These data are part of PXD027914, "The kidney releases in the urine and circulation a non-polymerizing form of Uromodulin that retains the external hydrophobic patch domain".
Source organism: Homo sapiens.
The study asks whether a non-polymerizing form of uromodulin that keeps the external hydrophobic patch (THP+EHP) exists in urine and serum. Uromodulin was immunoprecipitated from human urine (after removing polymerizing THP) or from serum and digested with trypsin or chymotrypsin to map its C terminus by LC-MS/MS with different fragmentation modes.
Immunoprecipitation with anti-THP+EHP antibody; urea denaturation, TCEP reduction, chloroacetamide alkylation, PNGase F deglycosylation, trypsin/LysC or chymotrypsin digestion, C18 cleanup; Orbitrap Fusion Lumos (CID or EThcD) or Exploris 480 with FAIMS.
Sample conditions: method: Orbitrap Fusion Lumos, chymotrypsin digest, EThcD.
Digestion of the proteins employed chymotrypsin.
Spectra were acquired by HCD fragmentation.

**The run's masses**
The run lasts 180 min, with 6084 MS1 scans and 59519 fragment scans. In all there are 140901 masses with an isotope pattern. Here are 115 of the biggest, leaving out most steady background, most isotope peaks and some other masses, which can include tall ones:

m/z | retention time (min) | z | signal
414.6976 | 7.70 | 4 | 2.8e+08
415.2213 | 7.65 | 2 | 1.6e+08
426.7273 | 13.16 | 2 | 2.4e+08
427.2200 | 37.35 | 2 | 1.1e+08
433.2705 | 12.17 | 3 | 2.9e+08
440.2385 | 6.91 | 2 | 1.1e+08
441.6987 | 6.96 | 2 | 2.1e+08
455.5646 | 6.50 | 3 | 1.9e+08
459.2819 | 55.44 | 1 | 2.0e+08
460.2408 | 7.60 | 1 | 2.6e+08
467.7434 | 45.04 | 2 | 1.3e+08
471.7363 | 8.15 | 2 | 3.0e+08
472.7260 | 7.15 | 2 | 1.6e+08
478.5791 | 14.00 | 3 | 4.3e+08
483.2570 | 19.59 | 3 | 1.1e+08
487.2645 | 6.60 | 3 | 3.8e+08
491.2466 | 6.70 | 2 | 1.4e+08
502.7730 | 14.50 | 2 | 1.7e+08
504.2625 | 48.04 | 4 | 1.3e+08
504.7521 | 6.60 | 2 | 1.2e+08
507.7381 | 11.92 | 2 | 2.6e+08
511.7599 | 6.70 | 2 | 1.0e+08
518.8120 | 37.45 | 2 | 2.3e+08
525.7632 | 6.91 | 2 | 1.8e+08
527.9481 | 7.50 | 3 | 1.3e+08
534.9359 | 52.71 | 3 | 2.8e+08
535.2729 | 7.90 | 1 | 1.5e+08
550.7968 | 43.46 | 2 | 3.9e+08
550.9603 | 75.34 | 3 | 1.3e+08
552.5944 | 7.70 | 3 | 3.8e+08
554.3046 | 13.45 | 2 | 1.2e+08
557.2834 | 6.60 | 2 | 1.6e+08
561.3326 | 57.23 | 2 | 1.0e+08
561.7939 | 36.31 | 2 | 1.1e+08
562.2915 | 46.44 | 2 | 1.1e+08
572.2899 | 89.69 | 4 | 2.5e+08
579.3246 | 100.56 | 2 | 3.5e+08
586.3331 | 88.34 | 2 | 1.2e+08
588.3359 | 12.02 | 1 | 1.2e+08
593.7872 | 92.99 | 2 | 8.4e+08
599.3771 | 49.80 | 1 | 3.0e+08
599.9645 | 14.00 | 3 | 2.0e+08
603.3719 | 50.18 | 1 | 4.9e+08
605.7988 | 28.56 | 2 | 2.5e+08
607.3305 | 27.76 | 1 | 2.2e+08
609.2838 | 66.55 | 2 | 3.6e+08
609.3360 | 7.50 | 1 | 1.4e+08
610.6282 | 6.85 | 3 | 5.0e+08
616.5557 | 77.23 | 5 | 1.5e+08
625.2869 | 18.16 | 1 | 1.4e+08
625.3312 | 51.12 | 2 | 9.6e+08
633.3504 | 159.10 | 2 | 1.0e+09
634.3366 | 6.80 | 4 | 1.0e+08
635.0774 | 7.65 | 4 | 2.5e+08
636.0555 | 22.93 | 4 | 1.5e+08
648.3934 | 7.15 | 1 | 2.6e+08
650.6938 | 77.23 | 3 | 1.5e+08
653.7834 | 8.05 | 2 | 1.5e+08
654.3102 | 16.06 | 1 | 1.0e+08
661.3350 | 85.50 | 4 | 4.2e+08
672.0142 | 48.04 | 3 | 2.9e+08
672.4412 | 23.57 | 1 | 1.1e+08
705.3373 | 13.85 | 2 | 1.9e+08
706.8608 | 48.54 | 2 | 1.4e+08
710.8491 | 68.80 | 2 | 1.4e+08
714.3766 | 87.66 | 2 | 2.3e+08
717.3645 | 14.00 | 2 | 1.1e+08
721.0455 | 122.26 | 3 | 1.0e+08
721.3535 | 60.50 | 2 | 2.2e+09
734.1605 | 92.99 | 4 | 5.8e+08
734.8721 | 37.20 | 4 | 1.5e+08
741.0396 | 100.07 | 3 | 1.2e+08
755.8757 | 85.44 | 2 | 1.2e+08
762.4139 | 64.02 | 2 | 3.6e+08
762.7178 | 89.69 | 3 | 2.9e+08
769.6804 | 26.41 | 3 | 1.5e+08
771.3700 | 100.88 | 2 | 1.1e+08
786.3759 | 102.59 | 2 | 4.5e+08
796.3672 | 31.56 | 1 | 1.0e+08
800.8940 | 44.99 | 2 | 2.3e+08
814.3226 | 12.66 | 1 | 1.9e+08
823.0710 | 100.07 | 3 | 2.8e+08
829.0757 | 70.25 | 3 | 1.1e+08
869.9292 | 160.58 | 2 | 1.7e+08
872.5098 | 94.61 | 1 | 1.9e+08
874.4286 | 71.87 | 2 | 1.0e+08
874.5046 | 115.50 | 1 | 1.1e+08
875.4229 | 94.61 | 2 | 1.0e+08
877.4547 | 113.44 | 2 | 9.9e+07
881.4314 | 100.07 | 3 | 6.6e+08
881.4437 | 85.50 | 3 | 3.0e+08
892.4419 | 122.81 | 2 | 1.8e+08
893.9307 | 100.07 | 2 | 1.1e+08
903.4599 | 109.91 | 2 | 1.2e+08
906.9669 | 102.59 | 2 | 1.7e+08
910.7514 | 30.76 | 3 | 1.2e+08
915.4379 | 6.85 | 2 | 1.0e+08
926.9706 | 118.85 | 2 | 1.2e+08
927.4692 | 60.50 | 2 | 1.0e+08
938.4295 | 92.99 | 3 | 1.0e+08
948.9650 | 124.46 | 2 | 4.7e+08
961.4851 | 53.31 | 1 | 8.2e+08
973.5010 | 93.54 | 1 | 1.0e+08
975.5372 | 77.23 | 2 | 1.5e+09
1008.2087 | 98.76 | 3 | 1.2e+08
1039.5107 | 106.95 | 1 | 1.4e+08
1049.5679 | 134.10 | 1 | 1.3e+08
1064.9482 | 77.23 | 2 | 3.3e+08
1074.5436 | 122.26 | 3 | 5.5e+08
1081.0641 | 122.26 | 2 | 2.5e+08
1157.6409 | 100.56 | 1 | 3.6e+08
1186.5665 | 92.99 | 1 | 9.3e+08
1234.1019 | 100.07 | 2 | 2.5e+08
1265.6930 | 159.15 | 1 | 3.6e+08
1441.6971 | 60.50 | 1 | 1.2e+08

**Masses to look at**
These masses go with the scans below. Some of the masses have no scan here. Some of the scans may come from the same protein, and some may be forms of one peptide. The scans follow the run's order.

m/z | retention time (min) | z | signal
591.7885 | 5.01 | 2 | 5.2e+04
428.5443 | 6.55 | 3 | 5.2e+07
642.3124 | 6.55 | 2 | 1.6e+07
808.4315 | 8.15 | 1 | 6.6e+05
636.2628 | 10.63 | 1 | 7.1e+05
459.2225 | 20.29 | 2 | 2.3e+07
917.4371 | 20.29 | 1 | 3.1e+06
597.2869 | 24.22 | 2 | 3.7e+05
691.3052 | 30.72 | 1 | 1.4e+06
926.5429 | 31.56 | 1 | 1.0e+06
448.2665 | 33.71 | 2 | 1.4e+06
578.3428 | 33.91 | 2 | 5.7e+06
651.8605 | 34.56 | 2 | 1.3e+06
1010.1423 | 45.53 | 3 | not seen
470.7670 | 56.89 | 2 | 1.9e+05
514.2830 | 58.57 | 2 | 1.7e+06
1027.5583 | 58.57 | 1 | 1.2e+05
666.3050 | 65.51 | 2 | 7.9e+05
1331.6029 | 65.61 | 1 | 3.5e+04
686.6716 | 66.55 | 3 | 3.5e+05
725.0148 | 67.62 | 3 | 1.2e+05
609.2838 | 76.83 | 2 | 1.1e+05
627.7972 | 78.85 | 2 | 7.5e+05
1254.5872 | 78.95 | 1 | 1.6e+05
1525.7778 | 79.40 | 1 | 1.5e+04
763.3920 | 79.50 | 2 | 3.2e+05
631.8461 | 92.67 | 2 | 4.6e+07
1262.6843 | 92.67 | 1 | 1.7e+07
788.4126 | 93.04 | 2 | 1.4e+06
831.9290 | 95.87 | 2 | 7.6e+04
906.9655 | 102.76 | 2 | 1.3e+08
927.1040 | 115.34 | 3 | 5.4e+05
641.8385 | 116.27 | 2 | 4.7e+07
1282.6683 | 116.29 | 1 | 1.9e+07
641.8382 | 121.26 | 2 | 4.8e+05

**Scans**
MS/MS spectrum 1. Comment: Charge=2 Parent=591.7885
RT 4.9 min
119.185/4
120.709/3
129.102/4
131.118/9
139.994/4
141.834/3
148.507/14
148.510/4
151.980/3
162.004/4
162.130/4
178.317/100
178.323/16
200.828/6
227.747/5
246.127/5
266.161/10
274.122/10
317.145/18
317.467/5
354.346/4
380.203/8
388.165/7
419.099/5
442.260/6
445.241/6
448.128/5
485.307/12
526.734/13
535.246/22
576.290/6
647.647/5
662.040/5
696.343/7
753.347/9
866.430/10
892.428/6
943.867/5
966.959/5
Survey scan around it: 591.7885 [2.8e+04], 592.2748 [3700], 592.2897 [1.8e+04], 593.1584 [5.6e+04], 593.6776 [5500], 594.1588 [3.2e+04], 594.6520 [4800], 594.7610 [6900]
Peak assignments:
a2: 246.127
b2: 274.122
y3: 317.145
int NHK: 380.203
b3: 388.165
y4: 445.241
y9-NH3^2: 526.734
y9^2: 535.246
y6: 696.343
b7: 866.430
y8-NH3: 892.428
Top candidate: IC(+57.02)NVNHKPSN
Certainty: 0.99
Not ruled out: none
Source protein: Immunoglobulin gamma-1 heavy chain (P0DOX5) (or a close relative)

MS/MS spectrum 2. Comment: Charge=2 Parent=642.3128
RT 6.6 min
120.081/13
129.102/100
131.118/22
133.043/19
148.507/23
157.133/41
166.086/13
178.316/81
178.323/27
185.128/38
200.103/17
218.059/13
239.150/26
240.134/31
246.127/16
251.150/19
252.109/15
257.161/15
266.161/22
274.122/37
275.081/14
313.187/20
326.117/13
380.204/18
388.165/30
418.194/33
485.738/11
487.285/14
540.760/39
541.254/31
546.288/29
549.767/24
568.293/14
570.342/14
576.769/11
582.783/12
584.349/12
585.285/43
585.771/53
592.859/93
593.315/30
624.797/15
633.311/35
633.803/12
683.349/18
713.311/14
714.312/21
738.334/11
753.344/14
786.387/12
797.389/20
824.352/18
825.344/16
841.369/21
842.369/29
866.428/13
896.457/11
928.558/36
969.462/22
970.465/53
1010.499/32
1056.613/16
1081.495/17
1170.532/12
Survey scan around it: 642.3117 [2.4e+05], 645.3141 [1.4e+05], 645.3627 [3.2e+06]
Relative to scan 1, the neutral mass is about 101.05 Da heavier. Shared peaks include scan 1's b2, b3 and b7. Moved by the same mass, divided by the ion's charge: scan 1's y3 to 418.194 (y4 here), y4 to 546.288 (y5 here), y6 to 797.389 (y7 here), y9^2 to 585.771 (y10^2 here).
Peak assignments:
Imm-C(cam): 133.043
a2: 246.127
b2: 274.122
int KPS: 313.187
int NHK: 380.204
b3: 388.165
y4: 418.194
y5: 546.288
y10-H2O^2: 576.769
b10^2: 582.783
y10^2: 585.771
precursor-H2O^2: 633.311
precursor-NH3^2: 633.803
y6: 683.349
b6: 738.334
y7: 797.389
b7: 866.428
y8: 896.457
y9: 1010.499
y10: 1170.532
Top candidate: IC(+57.02)NVNHKPSNT
Certainty: 0.99
Not ruled out: none
Source protein: Immunoglobulin gamma-1 heavy chain (P0DOX5) (or a close relative)

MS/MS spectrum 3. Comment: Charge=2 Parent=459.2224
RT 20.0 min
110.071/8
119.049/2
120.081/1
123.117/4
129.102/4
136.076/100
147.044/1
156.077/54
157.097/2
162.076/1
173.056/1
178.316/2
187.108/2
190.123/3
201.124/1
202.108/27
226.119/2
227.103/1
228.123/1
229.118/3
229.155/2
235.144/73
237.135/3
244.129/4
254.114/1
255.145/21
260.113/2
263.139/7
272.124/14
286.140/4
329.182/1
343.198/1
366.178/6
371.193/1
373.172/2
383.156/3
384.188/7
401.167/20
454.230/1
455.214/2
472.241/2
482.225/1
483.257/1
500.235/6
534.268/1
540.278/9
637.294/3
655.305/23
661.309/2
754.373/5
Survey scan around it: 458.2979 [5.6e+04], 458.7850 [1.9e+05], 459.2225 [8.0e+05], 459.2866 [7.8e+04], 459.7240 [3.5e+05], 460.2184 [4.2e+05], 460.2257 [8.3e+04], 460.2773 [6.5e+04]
Peak assignments:
Imm-H: 110.071
int GV-CO: 129.102
Imm-Y: 136.076
y1: 156.077
int GV: 157.097
int DG: 173.056
int VE-CO: 201.124
int VE: 229.118
a2: 235.144
y2-H2O: 237.135
y2: 255.145
b2: 263.139
int VDG: 272.124
int GVE: 286.140
y3-H2O: 366.178
int VDGV: 371.193
y3: 384.188
int DGVE: 401.167
y4: 483.257
y5: 540.278
y6-H2O: 637.294
y6: 655.305
y7: 754.373
Top candidate: YVDGVEVH
Certainty: 0.99
Not ruled out: none
Source protein: Immunoglobulin gamma-1 heavy chain (P0DOX5) (or a close relative)

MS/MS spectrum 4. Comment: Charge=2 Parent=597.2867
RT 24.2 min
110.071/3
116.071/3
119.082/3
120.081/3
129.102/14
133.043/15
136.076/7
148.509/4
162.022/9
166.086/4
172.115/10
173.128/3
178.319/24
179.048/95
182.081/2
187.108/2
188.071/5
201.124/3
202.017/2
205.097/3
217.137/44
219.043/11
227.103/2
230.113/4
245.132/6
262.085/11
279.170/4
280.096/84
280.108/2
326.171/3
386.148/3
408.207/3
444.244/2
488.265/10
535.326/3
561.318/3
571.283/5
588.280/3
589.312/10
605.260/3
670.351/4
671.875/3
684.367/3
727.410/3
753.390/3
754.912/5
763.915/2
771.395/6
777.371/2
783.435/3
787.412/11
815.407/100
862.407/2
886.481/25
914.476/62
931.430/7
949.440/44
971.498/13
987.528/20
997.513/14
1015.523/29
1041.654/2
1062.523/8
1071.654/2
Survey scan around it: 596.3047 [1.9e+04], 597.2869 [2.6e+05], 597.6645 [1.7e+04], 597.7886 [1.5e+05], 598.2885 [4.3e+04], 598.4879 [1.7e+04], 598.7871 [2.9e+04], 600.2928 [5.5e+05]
Peak assignments:
Imm-C(cam): 133.043
int IS-CO: 173.128
y1: 179.048
int IS: 201.124
a2: 217.137
int PE: 227.103
b2: 245.132
y2-H2O: 262.085
y2: 280.096
int PEV: 326.171
b7^2: 408.207
b4: 488.265
a5: 561.318
precursor-H2O^2: 588.280
b5: 589.312
y5: 605.260
a7: 787.412
b7: 815.407
y7: 862.407
a8: 886.481
b8: 914.476
y8-H2O: 931.430
y8: 949.440
a9: 987.528
b9-H2O: 997.513
b9: 1015.523
y9: 1062.523
Top candidate: MISRTPEVTC(+57.02)
Certainty: 0.99
Not ruled out: none
Source protein: Immunoglobulin gamma-1 heavy chain (P0DOX5) (or a close relative)

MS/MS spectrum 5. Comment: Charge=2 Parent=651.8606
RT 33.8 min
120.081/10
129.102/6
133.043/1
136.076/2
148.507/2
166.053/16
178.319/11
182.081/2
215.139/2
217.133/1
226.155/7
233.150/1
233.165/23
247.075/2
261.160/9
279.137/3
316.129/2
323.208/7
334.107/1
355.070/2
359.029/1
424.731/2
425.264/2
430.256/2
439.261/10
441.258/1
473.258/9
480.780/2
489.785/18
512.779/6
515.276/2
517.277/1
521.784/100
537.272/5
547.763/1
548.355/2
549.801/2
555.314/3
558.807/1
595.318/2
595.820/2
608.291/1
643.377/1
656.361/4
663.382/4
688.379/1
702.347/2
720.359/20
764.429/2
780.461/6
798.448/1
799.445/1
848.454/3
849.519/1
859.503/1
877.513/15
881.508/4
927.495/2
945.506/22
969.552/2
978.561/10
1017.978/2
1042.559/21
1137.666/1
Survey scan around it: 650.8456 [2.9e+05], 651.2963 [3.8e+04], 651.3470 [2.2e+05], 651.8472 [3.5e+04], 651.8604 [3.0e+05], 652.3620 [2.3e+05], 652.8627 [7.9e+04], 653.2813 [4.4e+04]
Peak assignments:
Imm-F: 120.081
y1: 166.053
y2-CH4SO: 215.139
int PK: 226.155
a2: 233.165
b2: 261.160
y2: 279.137
int PPK: 323.208
y7^2: 424.731
y8-CH4SO^2: 441.258
y8^2: 473.258
y9-CH4SO^2: 489.785
y9-H2O^2: 512.779
y9^2: 521.784
int PPKPK: 548.355
int PKDTL: 555.314
y10^2: 595.318
y10^2 isotope: 595.820
y6-CH4SO: 656.361
b6-NH3: 663.382
y6-H2O: 702.347
y6: 720.359
y7: 848.454
y8-CH4SO: 881.508
y8-H2O: 927.495
y8: 945.506
y9-CH4SO: 978.561
y9: 1042.559
b10: 1137.666
Top candidate: IFPPKPKDTLM(+15.99)
Certainty: 0.50
Not ruled out: LFPPKPKDTLM(+15.99) (0.50)
These differ only by I and L, which have the same mass.
Source protein: Immunoglobulin gamma-1 heavy chain (P0DOX5) (or a close relative)

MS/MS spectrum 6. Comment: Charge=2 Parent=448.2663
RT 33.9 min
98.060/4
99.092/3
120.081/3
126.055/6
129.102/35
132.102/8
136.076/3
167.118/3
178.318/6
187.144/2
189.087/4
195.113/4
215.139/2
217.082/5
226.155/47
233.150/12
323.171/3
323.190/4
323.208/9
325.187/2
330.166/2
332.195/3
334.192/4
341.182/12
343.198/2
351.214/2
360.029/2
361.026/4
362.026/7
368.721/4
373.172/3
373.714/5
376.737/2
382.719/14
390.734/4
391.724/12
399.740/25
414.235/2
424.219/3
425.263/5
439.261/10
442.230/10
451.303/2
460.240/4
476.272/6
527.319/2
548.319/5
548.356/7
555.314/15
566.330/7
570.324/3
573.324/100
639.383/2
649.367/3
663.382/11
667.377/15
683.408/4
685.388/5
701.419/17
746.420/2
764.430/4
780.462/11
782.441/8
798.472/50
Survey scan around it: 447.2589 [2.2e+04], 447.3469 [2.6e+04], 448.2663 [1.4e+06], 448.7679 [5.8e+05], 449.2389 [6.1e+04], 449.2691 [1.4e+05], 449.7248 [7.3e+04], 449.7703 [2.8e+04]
Peak assignments:
y1: 132.102
a2: 167.118
int DT-CO: 189.087
b2: 195.113
y2-H2O: 215.139
int DT: 217.082
int PK: 226.155
y2: 233.150
b6-H2O^2: 323.190
b3: 323.208
y3-H2O: 330.166
b6^2: 332.195
int PKD: 341.182
y6^2: 351.214
b7-H2O^2: 373.714
b7^2: 382.719
y7-H2O^2: 390.734
y7^2: 399.740
precursor-H2O^2: 439.261
int PKDT: 442.230
int PKPK: 451.303
y4: 476.272
b5: 548.356
y5-H2O: 555.314
int PKPKD: 566.330
y5: 573.324
b6: 663.382
int PKPKDT: 667.377
y6-H2O: 683.408
y6: 701.419
b7-H2O: 746.420
b7: 764.430
y7-H2O: 780.462
y7: 798.472
Top candidate: PPKPKDTL
Certainty: 0.99
Not ruled out: none
Source protein: Immunoglobulin gamma-1 heavy chain (P0DOX5) (or a close relative)

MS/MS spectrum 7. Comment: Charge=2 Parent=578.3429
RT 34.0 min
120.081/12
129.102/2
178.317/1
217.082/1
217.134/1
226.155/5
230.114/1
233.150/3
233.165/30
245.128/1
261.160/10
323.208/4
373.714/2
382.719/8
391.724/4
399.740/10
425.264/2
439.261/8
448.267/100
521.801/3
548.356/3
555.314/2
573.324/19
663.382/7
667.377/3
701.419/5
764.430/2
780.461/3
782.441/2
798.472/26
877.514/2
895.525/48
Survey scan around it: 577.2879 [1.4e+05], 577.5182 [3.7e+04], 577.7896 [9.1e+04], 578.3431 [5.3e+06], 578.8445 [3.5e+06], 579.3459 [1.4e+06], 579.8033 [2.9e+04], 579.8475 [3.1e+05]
Compared with scan 6, the neutral mass is about 260.15 Da heavier. The peaks in common include scan 6's y2, y5, y6, y7 and y7^2.
Peak assignments:
Imm-F: 120.081
int DT: 217.082
int FP-CO: 217.134
int PK: 226.155
y2: 233.150
a2: 233.165
int FP: 245.128
b2: 261.160
int PPK: 323.208
y7^2: 399.740
y8-H2O^2: 439.261
y8^2: 448.267
y9^2: 521.801
int PPKPK: 548.356
y5-H2O: 555.314
y5: 573.324
b6-NH3: 663.382
int PKPKDT: 667.377
y6: 701.419
y7-H2O: 780.461
y7: 798.472
y8-H2O: 877.514
y8: 895.525
Top candidate: LFPPKPKDTL
Certainty: 0.75
Not ruled out: IFPPKPKDTL (0.25)
These differ only by I and L, which have the same mass.
Source protein: Immunoglobulin gamma-1 heavy chain (P0DOX5) (or a close relative)

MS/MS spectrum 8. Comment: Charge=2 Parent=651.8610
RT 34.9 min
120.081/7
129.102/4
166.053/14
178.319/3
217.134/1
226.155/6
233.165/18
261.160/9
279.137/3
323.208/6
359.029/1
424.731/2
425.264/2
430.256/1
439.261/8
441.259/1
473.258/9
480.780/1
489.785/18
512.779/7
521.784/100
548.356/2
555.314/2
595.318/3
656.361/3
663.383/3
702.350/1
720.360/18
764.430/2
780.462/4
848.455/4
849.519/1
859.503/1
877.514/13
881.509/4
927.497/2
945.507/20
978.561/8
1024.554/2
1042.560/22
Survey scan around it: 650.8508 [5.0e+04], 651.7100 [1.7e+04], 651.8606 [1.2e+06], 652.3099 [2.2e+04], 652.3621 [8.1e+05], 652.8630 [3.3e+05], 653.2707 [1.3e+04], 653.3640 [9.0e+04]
Peak assignments:
Imm-F: 120.081
y1: 166.053
int PK: 226.155
a2: 233.165
b2: 261.160
y2: 279.137
int PPK: 323.208
y7^2: 424.731
y8-CH4SO^2: 441.259
y8^2: 473.258
y9-CH4SO^2: 489.785
y9-H2O^2: 512.779
y9^2: 521.784
int PPKPK: 548.356
int PKDTL: 555.314
y10^2: 595.318
y6-CH4SO: 656.361
b6-NH3: 663.383
y6-H2O: 702.350
y6: 720.360
y7: 848.455
y8-CH4SO: 881.509
y8-H2O: 927.497
y8: 945.507
y9-CH4SO: 978.561
y9-H2O: 1024.554
y9: 1042.560
Top candidate: IFPPKPKDTLM(+15.99)
Certainty: 0.50
Not ruled out: LFPPKPKDTLM(+15.99) (0.50)
These differ only by I and L, which have the same mass.
Source protein: Immunoglobulin gamma-1 heavy chain (P0DOX5) (or a close relative)

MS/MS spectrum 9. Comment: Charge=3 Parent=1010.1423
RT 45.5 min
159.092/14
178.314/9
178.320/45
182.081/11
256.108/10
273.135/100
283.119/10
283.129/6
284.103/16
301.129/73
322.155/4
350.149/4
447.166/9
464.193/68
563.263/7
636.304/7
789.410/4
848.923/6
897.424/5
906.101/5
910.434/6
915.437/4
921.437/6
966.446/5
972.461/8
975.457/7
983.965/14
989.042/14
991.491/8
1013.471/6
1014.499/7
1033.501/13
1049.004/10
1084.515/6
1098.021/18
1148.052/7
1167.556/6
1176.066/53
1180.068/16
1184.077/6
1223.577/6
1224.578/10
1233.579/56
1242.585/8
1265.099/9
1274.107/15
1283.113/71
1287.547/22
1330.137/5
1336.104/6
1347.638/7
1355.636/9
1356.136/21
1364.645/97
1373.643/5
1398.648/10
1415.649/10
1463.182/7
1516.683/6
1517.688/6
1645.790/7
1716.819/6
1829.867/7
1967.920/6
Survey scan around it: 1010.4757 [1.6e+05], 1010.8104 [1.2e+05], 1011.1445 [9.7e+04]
Peak assignments:
Imm-W: 159.092
y1: 182.081
a2: 273.135
b2-H2O: 283.119
y2: 283.129
b2-NH3: 284.103
b2: 301.129
int WY-CO: 322.155
int WY: 350.149
b3-NH3: 447.166
b3: 464.193
b4: 563.263
y15^2: 915.437
y16-NH3^2: 975.457
y16^2: 983.965
y17^2: 1033.501
y18^2: 1098.021
y20-NH3^2: 1167.556
y20^2: 1176.066
y21-H2O^2: 1224.578
y21^2: 1233.579
y22-H2O^2: 1274.107
y22^2: 1283.113
y10: 1287.547
b22^2: 1330.137
y23-H2O^2: 1355.636
y23-NH3^2: 1356.136
y23^2: 1364.645
b23^2: 1373.643
y11: 1415.649
y12: 1516.683
y12 isotope: 1517.688
y15: 1829.867
Top candidate: NWYVDGVEVHNAKTKPREEQYN(+0.98)STY
Certainty: 0.55
Not ruled out: NWYVDGVEVHNAKTKPREEQ(+0.98)YNSTY (0.40)
Same sequence; the site is what is uncertain.
Source protein: Immunoglobulin gamma-1 heavy chain (P0DOX5) (or a close relative)

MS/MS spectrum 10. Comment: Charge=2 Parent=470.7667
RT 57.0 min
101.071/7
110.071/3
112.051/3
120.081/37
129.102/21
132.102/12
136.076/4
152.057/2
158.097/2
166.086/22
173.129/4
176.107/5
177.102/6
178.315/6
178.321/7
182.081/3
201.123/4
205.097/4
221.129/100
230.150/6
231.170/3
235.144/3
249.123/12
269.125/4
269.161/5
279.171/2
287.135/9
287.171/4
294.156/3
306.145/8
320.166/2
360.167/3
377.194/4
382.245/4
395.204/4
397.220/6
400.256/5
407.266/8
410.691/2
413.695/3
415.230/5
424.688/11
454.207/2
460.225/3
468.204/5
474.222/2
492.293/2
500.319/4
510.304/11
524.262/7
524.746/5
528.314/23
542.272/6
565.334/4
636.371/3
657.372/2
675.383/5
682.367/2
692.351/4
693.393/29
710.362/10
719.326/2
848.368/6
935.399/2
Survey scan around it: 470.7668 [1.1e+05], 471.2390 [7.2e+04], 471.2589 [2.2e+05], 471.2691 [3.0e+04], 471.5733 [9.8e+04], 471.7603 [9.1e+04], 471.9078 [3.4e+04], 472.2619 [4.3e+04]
Peak assignments:
Imm-H: 110.071
Imm-F: 120.081
a2: 129.102
y1: 132.102
y2: 231.170
b3: 294.156
b6^2: 320.166
b4-H2O: 377.194
b4: 395.204
b5-H2O: 524.262
b5: 542.272
a7: 682.367
b7-H2O: 692.351
b7: 710.362
Top candidate: GVHTFPAVL
Certainty: 0.95
Not ruled out: none
Source protein: Immunoglobulin gamma-1 heavy chain (P0DOX5) (or a close relative)

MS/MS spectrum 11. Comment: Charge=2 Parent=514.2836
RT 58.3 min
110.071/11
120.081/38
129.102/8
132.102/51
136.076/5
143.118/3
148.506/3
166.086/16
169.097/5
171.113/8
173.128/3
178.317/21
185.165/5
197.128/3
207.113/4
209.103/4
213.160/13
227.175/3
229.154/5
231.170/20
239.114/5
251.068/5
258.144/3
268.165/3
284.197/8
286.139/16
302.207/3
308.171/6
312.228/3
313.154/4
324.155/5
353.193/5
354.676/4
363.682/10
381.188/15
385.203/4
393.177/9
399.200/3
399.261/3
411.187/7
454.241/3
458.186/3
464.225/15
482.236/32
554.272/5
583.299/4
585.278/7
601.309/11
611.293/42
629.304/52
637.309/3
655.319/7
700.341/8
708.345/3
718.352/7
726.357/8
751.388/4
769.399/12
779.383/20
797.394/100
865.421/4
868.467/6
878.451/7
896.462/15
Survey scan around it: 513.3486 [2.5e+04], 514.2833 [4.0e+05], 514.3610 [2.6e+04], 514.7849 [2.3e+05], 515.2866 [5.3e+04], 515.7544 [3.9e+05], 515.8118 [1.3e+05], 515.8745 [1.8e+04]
Compared with scan 10, the neutral mass is about 87.03 Da heavier. Recurring here: that scan's y1 and y2. Moved by the same mass, divided by the ion's charge: that scan's b3 to 381.188 (b4 here), b4 to 482.236 (b5 here), b5 to 629.304 (b6 here), b6^2 to 363.682 (b7^2 here), b7 to 797.394 (b8 here).
Peak assignments:
Imm-H: 110.071
Imm-F: 120.081
y1: 132.102
int AV-CO: 143.118
int PA: 169.097
int AV: 171.113
y2-H2O: 213.160
y2: 231.170
int HT: 239.114
int PAV: 268.165
y3-H2O: 284.197
y3: 302.207
a4: 353.193
b7-H2O^2: 354.676
b7^2: 363.682
b4: 381.188
b8^2: 399.200
y4: 399.261
a5: 454.241
b5-H2O: 464.225
b5: 482.236
a6: 601.309
b6-H2O: 611.293
b6: 629.304
b7-H2O: 708.345
b7: 726.357
a8: 769.399
b8-H2O: 779.383
b8: 797.394
a9: 868.467
b9-H2O: 878.451
b9: 896.462
Top candidate: SGVHTFPAVL
Certainty: 0.99
Not ruled out: none
Source protein: Immunoglobulin gamma-1 heavy chain (P0DOX5) (or a close relative)

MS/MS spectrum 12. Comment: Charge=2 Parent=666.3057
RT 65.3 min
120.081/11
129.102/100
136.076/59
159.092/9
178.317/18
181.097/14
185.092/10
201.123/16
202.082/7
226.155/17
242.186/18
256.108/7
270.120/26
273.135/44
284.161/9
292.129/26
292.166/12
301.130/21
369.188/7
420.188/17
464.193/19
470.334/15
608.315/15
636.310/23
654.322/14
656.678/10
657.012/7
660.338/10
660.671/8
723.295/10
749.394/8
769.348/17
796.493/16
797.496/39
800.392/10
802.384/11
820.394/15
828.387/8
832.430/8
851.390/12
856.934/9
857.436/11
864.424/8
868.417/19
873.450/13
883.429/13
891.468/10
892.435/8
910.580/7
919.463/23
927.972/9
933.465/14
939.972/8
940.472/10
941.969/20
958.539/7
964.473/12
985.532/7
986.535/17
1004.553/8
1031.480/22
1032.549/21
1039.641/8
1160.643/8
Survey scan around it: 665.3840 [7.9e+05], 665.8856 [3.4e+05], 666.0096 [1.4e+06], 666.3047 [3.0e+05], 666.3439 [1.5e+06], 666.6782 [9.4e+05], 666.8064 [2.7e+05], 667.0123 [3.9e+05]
Peak assignments:
Imm-Y: 136.076
Imm-W: 159.092
y2: 270.120
a2: 273.135
b2: 301.130
y3: 369.188
b3: 464.193
y6-H2O: 636.310
y6: 654.322
y7: 769.348
y8-NH3: 851.390
y8: 868.417
y9: 1031.480
Top candidate: NWYVDGVEVHN
Certainty: 0.99
Not ruled out: none
Source protein: Immunoglobulin gamma-1 heavy chain (P0DOX5) (or a close relative)

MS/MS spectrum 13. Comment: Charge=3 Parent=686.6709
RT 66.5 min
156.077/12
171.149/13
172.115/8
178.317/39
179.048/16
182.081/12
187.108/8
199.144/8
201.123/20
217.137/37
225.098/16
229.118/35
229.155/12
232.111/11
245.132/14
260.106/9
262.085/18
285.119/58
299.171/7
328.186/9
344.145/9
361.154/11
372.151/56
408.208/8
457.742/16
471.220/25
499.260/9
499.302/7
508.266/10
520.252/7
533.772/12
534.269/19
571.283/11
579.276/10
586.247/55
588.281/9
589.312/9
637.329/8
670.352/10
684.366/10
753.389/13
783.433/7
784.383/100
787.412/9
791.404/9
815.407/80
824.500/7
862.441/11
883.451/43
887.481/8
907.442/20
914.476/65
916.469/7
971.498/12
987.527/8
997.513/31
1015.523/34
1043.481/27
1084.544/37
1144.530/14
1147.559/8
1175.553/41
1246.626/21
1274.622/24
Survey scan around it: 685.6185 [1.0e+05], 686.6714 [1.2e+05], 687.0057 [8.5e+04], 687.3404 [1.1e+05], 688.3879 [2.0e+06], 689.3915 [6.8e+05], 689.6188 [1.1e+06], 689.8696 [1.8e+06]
Relative to scan 4, the neutral mass is about 864.43 Da heavier. Shared peaks include that scan's b2, b5, b7, b7^2, b8 and b9. Moved by the same mass: that scan's y1 to 1043.481 (y9 here), y2 to 1144.530 (y10 here).
Peak assignments:
int VV-CO: 171.149
int VS: 187.108
int VV: 199.144
int IS: 201.123
a2: 217.137
int SH: 225.098
int EV: 229.118
int C(+57.02)V-CO: 232.111
b2: 245.132
int C(+57.02)V: 260.106
int TC(+57.02): 262.085
y2: 285.119
int VTC(+57.02): 361.154
y3: 372.151
b7^2: 408.208
b8^2: 457.742
y4: 471.220
b9-H2O^2: 499.260
b9^2: 508.266
b10-H2O^2: 579.276
y5: 586.247
b10^2: 588.281
b5: 589.312
y7: 784.383
a7: 787.412
b7: 815.407
y8: 883.451
y16^2: 907.442
b8: 914.476
a9: 987.527
b9-H2O: 997.513
b9: 1015.523
y9: 1043.481
y10: 1144.530
a10: 1147.559
b10: 1175.553
a11: 1246.626
b11: 1274.622
Top candidate: MISRTPEVTC(+57.02)VVVDVSHE
Certainty: 0.99
Not ruled out: none
Source protein: Immunoglobulin gamma-1 heavy chain (P0DOX5) (or a close relative)

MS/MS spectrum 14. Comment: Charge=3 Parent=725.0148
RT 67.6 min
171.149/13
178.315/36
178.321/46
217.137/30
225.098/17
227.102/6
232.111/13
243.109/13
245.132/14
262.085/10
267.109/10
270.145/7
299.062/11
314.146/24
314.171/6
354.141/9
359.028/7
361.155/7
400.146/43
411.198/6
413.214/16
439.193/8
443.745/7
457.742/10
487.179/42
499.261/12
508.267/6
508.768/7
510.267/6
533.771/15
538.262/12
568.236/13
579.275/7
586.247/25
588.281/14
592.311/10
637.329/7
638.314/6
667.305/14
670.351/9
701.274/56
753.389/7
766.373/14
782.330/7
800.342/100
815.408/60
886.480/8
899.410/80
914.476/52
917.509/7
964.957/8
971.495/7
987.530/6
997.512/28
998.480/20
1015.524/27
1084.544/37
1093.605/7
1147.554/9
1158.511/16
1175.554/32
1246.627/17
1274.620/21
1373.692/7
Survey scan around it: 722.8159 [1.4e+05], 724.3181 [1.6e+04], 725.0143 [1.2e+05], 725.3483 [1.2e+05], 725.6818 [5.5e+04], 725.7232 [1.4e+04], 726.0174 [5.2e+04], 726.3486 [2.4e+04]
Against scan 13, this peptide measures about 115.03 Da heavier. The peaks in common include that scan's b7, b8, b8^2, b9, b9^2, b10, b10^2 and b11. Moved by the same mass: scan 13's y2 to 400.146 (y3 here), y3 to 487.179 (y4 here), y4 to 586.247 (y5 here), y5 to 701.274 (y6 here), y7 to 899.410 (y8 here).
Peak assignments:
a2: 217.137
int SH: 225.098
int PE: 227.102
b2: 245.132
int TC(+57.02): 262.085
int HE: 267.109
int VVD: 314.171
int SHE: 354.141
int VTC(+57.02): 361.155
y3: 400.146
int DVSH: 439.193
b8^2: 457.742
y4: 487.179
b9-H2O^2: 499.261
b9^2: 508.267
b9^2 isotope: 508.768
y5-H2O: 568.236
b10-H2O^2: 579.275
y5: 586.247
b10^2: 588.281
y6: 701.274
y7-H2O: 782.330
y7: 800.342
b7: 815.408
a8: 886.480
y8: 899.410
b8: 914.476
y17^2: 964.957
a9: 987.530
b9-H2O: 997.512
y9: 998.480
b9: 1015.524
a10: 1147.554
y10: 1158.511
b10: 1175.554
a11: 1246.627
b11: 1274.620
b12: 1373.692
Top candidate: MISRTPEVTC(+57.02)VVVDVSHED
Certainty: 0.99
Not ruled out: none
Source protein: Immunoglobulin gamma-1 heavy chain (P0DOX5) (or a close relative)

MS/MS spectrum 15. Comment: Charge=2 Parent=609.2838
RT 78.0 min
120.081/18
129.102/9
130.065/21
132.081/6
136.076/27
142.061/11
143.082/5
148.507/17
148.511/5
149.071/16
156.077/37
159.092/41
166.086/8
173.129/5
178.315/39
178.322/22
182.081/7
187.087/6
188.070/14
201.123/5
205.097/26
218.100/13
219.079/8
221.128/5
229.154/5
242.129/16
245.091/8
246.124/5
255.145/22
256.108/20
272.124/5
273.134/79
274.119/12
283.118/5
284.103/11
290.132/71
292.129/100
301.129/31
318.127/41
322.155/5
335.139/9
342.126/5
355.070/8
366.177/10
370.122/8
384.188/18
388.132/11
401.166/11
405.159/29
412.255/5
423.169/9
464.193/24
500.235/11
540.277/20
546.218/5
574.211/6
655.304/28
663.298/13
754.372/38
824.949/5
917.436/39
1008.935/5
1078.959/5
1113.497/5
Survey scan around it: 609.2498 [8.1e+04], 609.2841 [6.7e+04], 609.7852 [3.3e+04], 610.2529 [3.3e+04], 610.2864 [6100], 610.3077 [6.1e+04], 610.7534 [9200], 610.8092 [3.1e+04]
Compared with scan 12, the neutral mass is about 114.04 Da lighter. Recurring here: that scan's b2 and b3. Moved by the same mass: that scan's y2 to 156.077 (y1 here), y3 to 255.145 (y2 here), y6 to 540.277 (y5 here), y7 to 655.304 (y6 here), y8 to 754.372 (y7 here).
Peak assignments:
Imm-Y: 136.076
y1: 156.077
Imm-W: 159.092
y2: 255.145
int VDG: 272.124
a2: 273.134
b2-H2O: 283.118
b2-NH3: 284.103
b2: 301.129
y3-H2O: 366.177
y3: 384.188
int DGVE: 401.166
b3: 464.193
y5: 540.277
y6: 655.304
y7: 754.372
y8: 917.436
Top candidate: NWYVDGVEVH
Certainty: 0.99
Not ruled out: none
Source protein: Immunoglobulin gamma-1 heavy chain (P0DOX5) (or a close relative)

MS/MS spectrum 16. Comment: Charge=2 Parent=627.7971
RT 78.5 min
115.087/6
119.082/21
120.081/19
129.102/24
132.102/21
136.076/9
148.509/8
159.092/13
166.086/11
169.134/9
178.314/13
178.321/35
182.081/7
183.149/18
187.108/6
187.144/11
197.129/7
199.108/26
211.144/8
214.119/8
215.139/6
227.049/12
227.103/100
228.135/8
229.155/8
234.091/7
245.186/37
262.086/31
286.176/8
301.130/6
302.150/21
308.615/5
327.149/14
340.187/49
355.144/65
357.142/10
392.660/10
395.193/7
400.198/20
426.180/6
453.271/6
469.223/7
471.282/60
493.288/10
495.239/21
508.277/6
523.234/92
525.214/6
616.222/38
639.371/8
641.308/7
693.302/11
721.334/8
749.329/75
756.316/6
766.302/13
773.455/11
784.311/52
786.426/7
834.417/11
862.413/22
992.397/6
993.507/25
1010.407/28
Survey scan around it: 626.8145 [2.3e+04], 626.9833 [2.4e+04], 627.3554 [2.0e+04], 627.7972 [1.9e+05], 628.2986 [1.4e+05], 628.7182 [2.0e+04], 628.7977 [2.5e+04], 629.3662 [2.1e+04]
Peak assignments:
y1: 132.102
a2: 234.091
y2: 245.186
b2: 262.086
int PEL: 340.187
int C(+57.02)PP: 355.144
int PAPE: 395.193
int PC(+57.02)PA: 426.180
y4-H2O: 453.271
y4: 471.282
int PAPEL: 508.277
int PPC(+57.02)PA: 523.234
b5: 616.222
y6: 639.371
a7: 756.316
b7-H2O: 766.302
b7: 784.311
b9-H2O: 992.397
y9: 993.507
b9: 1010.407
Top candidate: TC(+57.02)PPC(+57.02)PAPELL
Certainty: 0.99
Not ruled out: none
Source protein: Immunoglobulin gamma-1 heavy chain (P0DOX5) (or a close relative)

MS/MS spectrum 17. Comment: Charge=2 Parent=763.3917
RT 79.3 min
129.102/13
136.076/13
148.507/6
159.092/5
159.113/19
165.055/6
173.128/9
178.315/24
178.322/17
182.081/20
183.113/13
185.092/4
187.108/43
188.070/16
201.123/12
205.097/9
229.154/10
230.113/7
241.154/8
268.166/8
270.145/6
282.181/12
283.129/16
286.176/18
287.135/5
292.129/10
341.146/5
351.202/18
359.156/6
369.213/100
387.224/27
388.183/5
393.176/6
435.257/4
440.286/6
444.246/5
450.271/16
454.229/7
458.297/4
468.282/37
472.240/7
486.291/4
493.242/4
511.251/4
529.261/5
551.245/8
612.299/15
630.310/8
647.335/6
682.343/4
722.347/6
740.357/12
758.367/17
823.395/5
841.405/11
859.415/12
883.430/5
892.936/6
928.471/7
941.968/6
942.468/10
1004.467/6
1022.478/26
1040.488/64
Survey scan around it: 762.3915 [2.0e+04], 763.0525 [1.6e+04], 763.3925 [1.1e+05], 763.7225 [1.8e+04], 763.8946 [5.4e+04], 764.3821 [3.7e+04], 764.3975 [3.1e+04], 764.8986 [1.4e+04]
Peak assignments:
Imm-Y: 136.076
a2: 159.113
int VT-CO: 173.128
y1: 182.081
int VT-H2O: 183.113
int PS: 185.092
b2: 187.108
int VT: 201.123
int TQ: 230.113
b3-H2O: 268.166
y2: 283.129
b3: 286.176
int GTQ: 287.135
int PSSS: 359.156
b4-H2O: 369.213
b4: 387.224
int GTQT: 388.183
y3-H2O: 393.176
a5: 458.297
b5-H2O: 468.282
int PSSSL: 472.240
b5: 486.291
int PSSSLG: 529.261
y5-H2O: 551.245
y6: 682.343
y10-H2O: 1022.478
y10: 1040.488
Top candidate: SVVTVPSSSLGTQTY
Certainty: 0.99
Not ruled out: none
Source protein: Immunoglobulin gamma-1 heavy chain (P0DOX5) (or a close relative)

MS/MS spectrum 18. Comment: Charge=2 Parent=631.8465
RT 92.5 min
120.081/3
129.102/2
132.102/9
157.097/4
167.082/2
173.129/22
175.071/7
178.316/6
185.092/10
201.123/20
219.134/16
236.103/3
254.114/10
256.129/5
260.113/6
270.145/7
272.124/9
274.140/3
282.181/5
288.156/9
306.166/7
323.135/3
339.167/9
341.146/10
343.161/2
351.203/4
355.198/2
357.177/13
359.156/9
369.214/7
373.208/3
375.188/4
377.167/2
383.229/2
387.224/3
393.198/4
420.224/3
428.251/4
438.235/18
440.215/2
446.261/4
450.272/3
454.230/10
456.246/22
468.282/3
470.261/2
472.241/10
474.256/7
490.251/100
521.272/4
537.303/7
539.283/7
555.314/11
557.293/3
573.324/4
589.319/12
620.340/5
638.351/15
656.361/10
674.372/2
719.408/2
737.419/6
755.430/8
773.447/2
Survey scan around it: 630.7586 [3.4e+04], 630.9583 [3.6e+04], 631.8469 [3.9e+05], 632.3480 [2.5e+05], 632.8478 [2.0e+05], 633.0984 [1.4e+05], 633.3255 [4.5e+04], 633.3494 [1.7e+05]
Peak assignments:
y1: 132.102
int PS-CO: 157.097
int PS-H2O: 167.082
a2: 173.129
int SS: 175.071
int PS: 185.092
b2: 201.123
y2: 219.134
int PSS-H2O: 254.114
int SSV-H2O: 256.129
b3-H2O: 270.145
int PSS: 272.124
int SSV: 274.140
b3: 288.156
y3: 306.166
b4-H2O: 357.177
int PSSS: 359.156
int SSVV: 373.208
b4: 375.188
int LSSV: 387.224
y4: 393.198
a5: 446.261
b5-H2O: 456.246
y5-H2O: 472.241
b5: 474.256
y5: 490.251
b6-H2O: 555.314
b6: 573.324
y6: 589.319
b7-H2O: 656.361
b7: 674.372
b8-H2O: 755.430
b8: 773.447
Top candidate: SLSSVVTVPSSSL
Certainty: 0.99
Not ruled out: none
Source protein: Immunoglobulin gamma-1 heavy chain (P0DOX5) (or a close relative)

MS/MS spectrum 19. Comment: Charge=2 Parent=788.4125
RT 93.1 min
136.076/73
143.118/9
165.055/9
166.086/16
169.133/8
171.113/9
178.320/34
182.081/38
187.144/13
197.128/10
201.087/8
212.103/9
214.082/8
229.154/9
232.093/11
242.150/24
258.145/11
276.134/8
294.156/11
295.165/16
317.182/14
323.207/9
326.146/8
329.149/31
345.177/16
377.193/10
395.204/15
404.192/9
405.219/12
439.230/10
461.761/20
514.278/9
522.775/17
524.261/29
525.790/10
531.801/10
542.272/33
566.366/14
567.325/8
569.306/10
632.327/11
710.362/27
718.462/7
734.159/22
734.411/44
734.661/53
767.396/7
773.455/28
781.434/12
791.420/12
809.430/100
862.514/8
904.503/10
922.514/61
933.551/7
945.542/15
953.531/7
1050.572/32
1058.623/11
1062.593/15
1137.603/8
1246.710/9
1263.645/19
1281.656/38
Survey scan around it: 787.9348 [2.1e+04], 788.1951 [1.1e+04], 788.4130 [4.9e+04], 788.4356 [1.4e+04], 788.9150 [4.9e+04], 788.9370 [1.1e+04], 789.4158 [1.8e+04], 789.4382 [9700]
Against scan 10, the neutral mass is about 635.29 Da heavier. The peaks in common include that scan's b3, b4, b5 and b7. Moved by the same mass: that scan's y1 to 767.396 (y7 here).
Peak assignments:
Imm-Y: 136.076
int AV-CO: 143.118
int AV: 171.113
y1: 182.081
int SSG-H2O: 214.082
int SSG: 232.093
int LQ: 242.150
int SGL: 258.145
b3: 294.156
y2: 295.165
int SSGL: 345.177
b4-H2O: 377.193
b4: 395.204
b8^2: 405.219
b9^2: 461.761
a5: 514.278
b5-H2O: 524.261
b10^2: 525.790
b5: 542.272
b11^2: 569.306
b13-H2O^2: 632.327
b7: 710.362
y7: 767.396
a8: 781.434
b8-H2O: 791.420
b8: 809.430
b9-H2O: 904.503
b9: 922.514
b10: 1050.572
b11: 1137.603
b13-H2O: 1263.645
b13: 1281.656
Top candidate: GVHTFPAVLQSSGLY
Certainty: 0.99
Not ruled out: none
Source protein: Immunoglobulin gamma-1 heavy chain (P0DOX5) (or a close relative)

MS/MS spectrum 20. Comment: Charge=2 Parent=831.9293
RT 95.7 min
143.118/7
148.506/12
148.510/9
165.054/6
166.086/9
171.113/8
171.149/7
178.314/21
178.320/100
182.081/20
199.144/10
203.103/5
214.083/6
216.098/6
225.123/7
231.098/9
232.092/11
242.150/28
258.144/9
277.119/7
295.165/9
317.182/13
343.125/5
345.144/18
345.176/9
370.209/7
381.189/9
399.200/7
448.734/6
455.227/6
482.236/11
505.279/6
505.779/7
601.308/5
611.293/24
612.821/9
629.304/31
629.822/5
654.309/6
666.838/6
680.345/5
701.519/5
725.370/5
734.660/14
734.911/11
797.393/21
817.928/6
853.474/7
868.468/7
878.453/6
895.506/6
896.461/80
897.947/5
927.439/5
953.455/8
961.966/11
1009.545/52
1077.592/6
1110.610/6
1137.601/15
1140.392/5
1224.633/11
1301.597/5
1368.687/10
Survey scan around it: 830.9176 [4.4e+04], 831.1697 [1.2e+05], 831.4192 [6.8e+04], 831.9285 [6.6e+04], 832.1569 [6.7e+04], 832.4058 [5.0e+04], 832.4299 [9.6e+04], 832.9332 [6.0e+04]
Relative to scan 19, this peptide measures about 87.03 Da heavier. The peaks in common include scan 19's y1 and y2. Shifted by that mass: that scan's b3 to 381.189 (b4 here), b4 to 482.236 (b5 here), b5 to 629.304 (b6 here), b7 to 797.393 (b8 here), b8 to 896.461 (b9 here).
Peak assignments:
int AV-CO: 143.118
int AV: 171.113
y1: 182.081
int SSG-H2O: 214.083
int QS: 216.098
int SSG: 232.092
int LQ: 242.150
int SGL: 258.144
y2: 295.165
int SSGL: 345.176
b4: 381.189
b8^2: 399.200
b9^2: 448.734
b5: 482.236
b10^2: 505.279
b10^2 isotope: 505.779
a6: 601.308
b6-H2O: 611.293
b12^2: 612.821
b6: 629.304
y6: 654.309
b8: 797.393
a9: 868.468
b9-H2O: 878.453
b9: 896.461
b10: 1009.545
b11: 1137.601
b12: 1224.633
b14: 1368.687
Top candidate: SGVHTFPAVLQSSGLY
Certainty: 0.99
Not ruled out: none
Source protein: Immunoglobulin gamma-1 heavy chain (P0DOX5) (or a close relative)

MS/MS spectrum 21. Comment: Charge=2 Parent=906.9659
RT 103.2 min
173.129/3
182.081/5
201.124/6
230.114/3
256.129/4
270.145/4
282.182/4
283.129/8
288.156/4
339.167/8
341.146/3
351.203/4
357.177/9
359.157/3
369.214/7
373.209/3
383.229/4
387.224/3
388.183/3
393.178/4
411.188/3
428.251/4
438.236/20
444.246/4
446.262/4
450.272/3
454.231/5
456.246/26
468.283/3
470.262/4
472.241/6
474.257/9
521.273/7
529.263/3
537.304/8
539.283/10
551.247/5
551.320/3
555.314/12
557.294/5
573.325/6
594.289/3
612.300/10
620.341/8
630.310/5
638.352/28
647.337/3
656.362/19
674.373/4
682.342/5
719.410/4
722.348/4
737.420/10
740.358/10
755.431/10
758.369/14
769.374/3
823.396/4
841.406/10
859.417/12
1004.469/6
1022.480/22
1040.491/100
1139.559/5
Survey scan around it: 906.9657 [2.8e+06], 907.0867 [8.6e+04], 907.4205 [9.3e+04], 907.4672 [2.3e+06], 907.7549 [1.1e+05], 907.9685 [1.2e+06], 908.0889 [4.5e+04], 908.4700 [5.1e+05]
Against scan 17, this peptide measures about 287.15 Da heavier. Shared peaks include scan 17's y1, y2, y6 and y10. Moved by the same mass: scan 17's b2 to 474.257 (b5 here), b3 to 573.325 (b6 here), b4 to 674.373 (b7 here).
Peak assignments:
a2: 173.129
y1: 182.081
b2: 201.124
int TQ: 230.114
b3-H2O: 270.145
y2: 283.129
b3: 288.156
b4-H2O: 357.177
int PSSS: 359.157
int SSVV: 373.209
int LSSV: 387.224
int GTQT: 388.183
y3-H2O: 393.178
y3: 411.188
a5: 446.262
b5-H2O: 456.246
int PSSSL: 472.241
b5: 474.257
int PSSSLG: 529.263
y5-H2O: 551.247
b6-H2O: 555.314
b6: 573.325
b7-H2O: 656.362
b7: 674.373
y6: 682.342
b8-H2O: 755.431
y7: 769.374
y10-H2O: 1022.480
y10: 1040.491
y11: 1139.559
Top candidate: SLSSVVTVPSSSLGTQTY
Certainty: 0.99
Not ruled out: none
Source protein: Immunoglobulin gamma-1 heavy chain (P0DOX5) (or a close relative)

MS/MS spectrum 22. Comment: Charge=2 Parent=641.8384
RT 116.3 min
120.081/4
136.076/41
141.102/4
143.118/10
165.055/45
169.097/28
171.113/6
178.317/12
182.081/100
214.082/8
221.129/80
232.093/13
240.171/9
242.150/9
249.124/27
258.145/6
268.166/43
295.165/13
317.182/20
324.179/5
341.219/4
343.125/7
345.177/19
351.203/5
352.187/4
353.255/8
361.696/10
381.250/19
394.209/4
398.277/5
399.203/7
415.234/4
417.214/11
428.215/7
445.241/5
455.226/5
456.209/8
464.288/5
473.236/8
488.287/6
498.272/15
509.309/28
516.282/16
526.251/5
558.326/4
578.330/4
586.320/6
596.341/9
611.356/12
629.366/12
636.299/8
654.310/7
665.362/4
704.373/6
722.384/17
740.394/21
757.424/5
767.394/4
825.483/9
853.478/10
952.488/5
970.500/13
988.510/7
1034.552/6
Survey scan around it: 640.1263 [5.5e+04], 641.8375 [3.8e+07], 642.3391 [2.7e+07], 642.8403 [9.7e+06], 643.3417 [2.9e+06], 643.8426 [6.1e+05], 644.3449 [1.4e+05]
Relative to scan 19, this peptide measures about 293.15 Da lighter. Shared peaks include scan 19's y1, y2 and y7. Moved by the same mass: that scan's b5 to 249.124 (b2 here), b7 to 417.214 (b4 here), b8 to 516.282 (b5 here), b9 to 629.366 (b6 here), b10 to 757.424 (b7 here).
Peak assignments:
Imm-F: 120.081
Imm-Y: 136.076
int PA-CO: 141.102
int AV-CO: 143.118
int PA: 169.097
int AV: 171.113
y1: 182.081
int SSG-H2O: 214.082
a2: 221.129
int SSG: 232.093
int LQ: 242.150
b2: 249.124
int SGL: 258.145
int PAV: 268.166
y2: 295.165
int VLQ: 341.219
int SSGL: 345.177
y3: 352.187
int PAVL: 381.250
b4-H2O: 399.203
int FPAV: 415.234
b4: 417.214
a5: 488.287
b5-H2O: 498.272
int PAVLQ: 509.309
b5: 516.282
y5: 526.251
int PAVLQS: 596.341
b6-H2O: 611.356
b6: 629.366
y6-H2O: 636.299
y6: 654.310
b7-NH3: 740.394
b7: 757.424
y7: 767.394
b10-H2O: 970.500
b10: 988.510
y10: 1034.552
Top candidate: TFPAVLQSSGLY
Certainty: 0.99
Not ruled out: none
Source protein: Immunoglobulin gamma-1 heavy chain (P0DOX5) (or a close relative)

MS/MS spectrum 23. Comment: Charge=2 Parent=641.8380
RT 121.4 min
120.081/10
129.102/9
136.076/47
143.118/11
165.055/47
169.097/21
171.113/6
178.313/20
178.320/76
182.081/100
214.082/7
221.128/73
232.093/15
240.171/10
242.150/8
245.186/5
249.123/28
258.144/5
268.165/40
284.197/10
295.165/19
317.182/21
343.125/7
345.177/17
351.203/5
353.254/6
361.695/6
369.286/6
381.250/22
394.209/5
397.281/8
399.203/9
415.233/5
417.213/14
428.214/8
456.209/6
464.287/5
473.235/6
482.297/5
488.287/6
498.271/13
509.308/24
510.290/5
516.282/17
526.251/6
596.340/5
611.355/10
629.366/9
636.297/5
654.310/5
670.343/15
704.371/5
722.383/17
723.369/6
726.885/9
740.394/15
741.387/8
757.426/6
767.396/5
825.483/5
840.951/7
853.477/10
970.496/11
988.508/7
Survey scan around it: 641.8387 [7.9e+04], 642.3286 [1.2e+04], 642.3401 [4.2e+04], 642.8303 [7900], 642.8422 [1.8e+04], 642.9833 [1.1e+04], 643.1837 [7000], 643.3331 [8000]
The same precursor as scan 22, but 5 min later. The peaks in common include that scan's b6, b7, b10, y1, y2, y5, y6 and y7.
Peak assignments:
Imm-F: 120.081
Imm-Y: 136.076
int AV-CO: 143.118
int PA: 169.097
int AV: 171.113
y1: 182.081
int SSG-H2O: 214.082
a2: 221.128
int SSG: 232.093
int LQ: 242.150
b2: 249.123
int SGL: 258.144
int PAV: 268.165
int AVL: 284.197
y2: 295.165
int SSGL: 345.177
int PAVL: 381.250
b4-H2O: 399.203
int FPAV: 415.233
b4: 417.213
a5: 488.287
b5-H2O: 498.271
int PAVLQ: 509.308
b5: 516.282
y5: 526.251
int PAVLQS: 596.340
b6-H2O: 611.355
b6: 629.366
y6-H2O: 636.297
y6: 654.310
b7-NH3: 740.394
b7: 757.426
y7: 767.396
b10-H2O: 970.496
b10: 988.508
Top candidate: TFPAVLQSSGLY
Certainty: 0.99
Not ruled out: none
Source protein: Immunoglobulin gamma-1 heavy chain (P0DOX5) (or a close relative)

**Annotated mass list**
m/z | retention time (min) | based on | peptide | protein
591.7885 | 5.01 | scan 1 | IC(+57.02)NVNHKPSN | Immunoglobulin gamma-1 heavy chain (P0DOX5) (or a close relative)
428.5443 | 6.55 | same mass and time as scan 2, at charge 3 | IC(+57.02)NVNHKPSNT | Immunoglobulin gamma-1 heavy chain (P0DOX5) (or a close relative)
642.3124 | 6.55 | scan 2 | IC(+57.02)NVNHKPSNT | Immunoglobulin gamma-1 heavy chain (P0DOX5) (or a close relative)
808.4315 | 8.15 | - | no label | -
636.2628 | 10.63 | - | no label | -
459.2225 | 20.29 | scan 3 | YVDGVEVH | Immunoglobulin gamma-1 heavy chain (P0DOX5) (or a close relative)
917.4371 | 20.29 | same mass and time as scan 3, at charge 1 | YVDGVEVH | Immunoglobulin gamma-1 heavy chain (P0DOX5) (or a close relative)
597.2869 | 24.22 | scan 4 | MISRTPEVTC(+57.02) | Immunoglobulin gamma-1 heavy chain (P0DOX5) (or a close relative)
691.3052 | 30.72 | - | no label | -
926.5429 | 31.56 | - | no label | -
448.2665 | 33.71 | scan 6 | PPKPKDTL | Immunoglobulin gamma-1 heavy chain (P0DOX5) (or a close relative)
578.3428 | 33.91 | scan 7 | LFPPKPKDTL (I or L uncertain) | Immunoglobulin gamma-1 heavy chain (P0DOX5) (or a close relative)
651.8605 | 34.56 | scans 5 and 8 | IFPPKPKDTLM(+15.99) (I or L uncertain) | Immunoglobulin gamma-1 heavy chain (P0DOX5) (or a close relative)
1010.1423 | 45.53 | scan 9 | NWYVDGVEVHNAKTKPREEQYN(+0.98)STY (site uncertain) | Immunoglobulin gamma-1 heavy chain (P0DOX5) (or a close relative)
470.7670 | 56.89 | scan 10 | GVHTFPAVL | Immunoglobulin gamma-1 heavy chain (P0DOX5) (or a close relative)
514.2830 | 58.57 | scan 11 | SGVHTFPAVL | Immunoglobulin gamma-1 heavy chain (P0DOX5) (or a close relative)
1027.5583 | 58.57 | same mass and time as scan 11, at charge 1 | SGVHTFPAVL | Immunoglobulin gamma-1 heavy chain (P0DOX5) (or a close relative)
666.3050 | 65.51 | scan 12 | NWYVDGVEVHN | Immunoglobulin gamma-1 heavy chain (P0DOX5) (or a close relative)
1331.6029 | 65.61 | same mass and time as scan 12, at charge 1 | NWYVDGVEVHN | Immunoglobulin gamma-1 heavy chain (P0DOX5) (or a close relative)
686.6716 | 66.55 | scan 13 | MISRTPEVTC(+57.02)VVVDVSHE | Immunoglobulin gamma-1 heavy chain (P0DOX5) (or a close relative)
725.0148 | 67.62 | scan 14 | MISRTPEVTC(+57.02)VVVDVSHED | Immunoglobulin gamma-1 heavy chain (P0DOX5) (or a close relative)
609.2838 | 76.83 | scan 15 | NWYVDGVEVH | Immunoglobulin gamma-1 heavy chain (P0DOX5) (or a close relative)
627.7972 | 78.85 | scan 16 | TC(+57.02)PPC(+57.02)PAPELL | Immunoglobulin gamma-1 heavy chain (P0DOX5) (or a close relative)
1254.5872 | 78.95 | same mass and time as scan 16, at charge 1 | TC(+57.02)PPC(+57.02)PAPELL | Immunoglobulin gamma-1 heavy chain (P0DOX5) (or a close relative)
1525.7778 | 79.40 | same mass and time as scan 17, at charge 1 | SVVTVPSSSLGTQTY | Immunoglobulin gamma-1 heavy chain (P0DOX5) (or a close relative)
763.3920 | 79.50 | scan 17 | SVVTVPSSSLGTQTY | Immunoglobulin gamma-1 heavy chain (P0DOX5) (or a close relative)
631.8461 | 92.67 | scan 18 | SLSSVVTVPSSSL | Immunoglobulin gamma-1 heavy chain (P0DOX5) (or a close relative)
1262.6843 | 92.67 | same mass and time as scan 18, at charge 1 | SLSSVVTVPSSSL | Immunoglobulin gamma-1 heavy chain (P0DOX5) (or a close relative)
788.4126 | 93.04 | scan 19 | GVHTFPAVLQSSGLY | Immunoglobulin gamma-1 heavy chain (P0DOX5) (or a close relative)
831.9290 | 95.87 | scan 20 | SGVHTFPAVLQSSGLY | Immunoglobulin gamma-1 heavy chain (P0DOX5) (or a close relative)
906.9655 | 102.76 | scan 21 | SLSSVVTVPSSSLGTQTY | Immunoglobulin gamma-1 heavy chain (P0DOX5) (or a close relative)
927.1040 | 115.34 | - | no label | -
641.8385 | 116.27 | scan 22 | TFPAVLQSSGLY | Immunoglobulin gamma-1 heavy chain (P0DOX5) (or a close relative)
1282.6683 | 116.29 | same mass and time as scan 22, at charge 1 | TFPAVLQSSGLY | Immunoglobulin gamma-1 heavy chain (P0DOX5) (or a close relative)
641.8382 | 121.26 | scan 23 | TFPAVLQSSGLY | Immunoglobulin gamma-1 heavy chain (P0DOX5) (or a close relative)

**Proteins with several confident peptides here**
- Scans 1, 2, 3, 4, 5, 6, 7, 8, 9, 10, 11, 12, 13, 14, 15, 16, 17, 18, 19, 20, 21, 22 and 23: 21 peptides of Immunoglobulin gamma-1 heavy chain (P0DOX5). These scans cover residues 167-211, 227-237, 244-272 and 278-302 of its 449 residues. Each could also come from a close relative.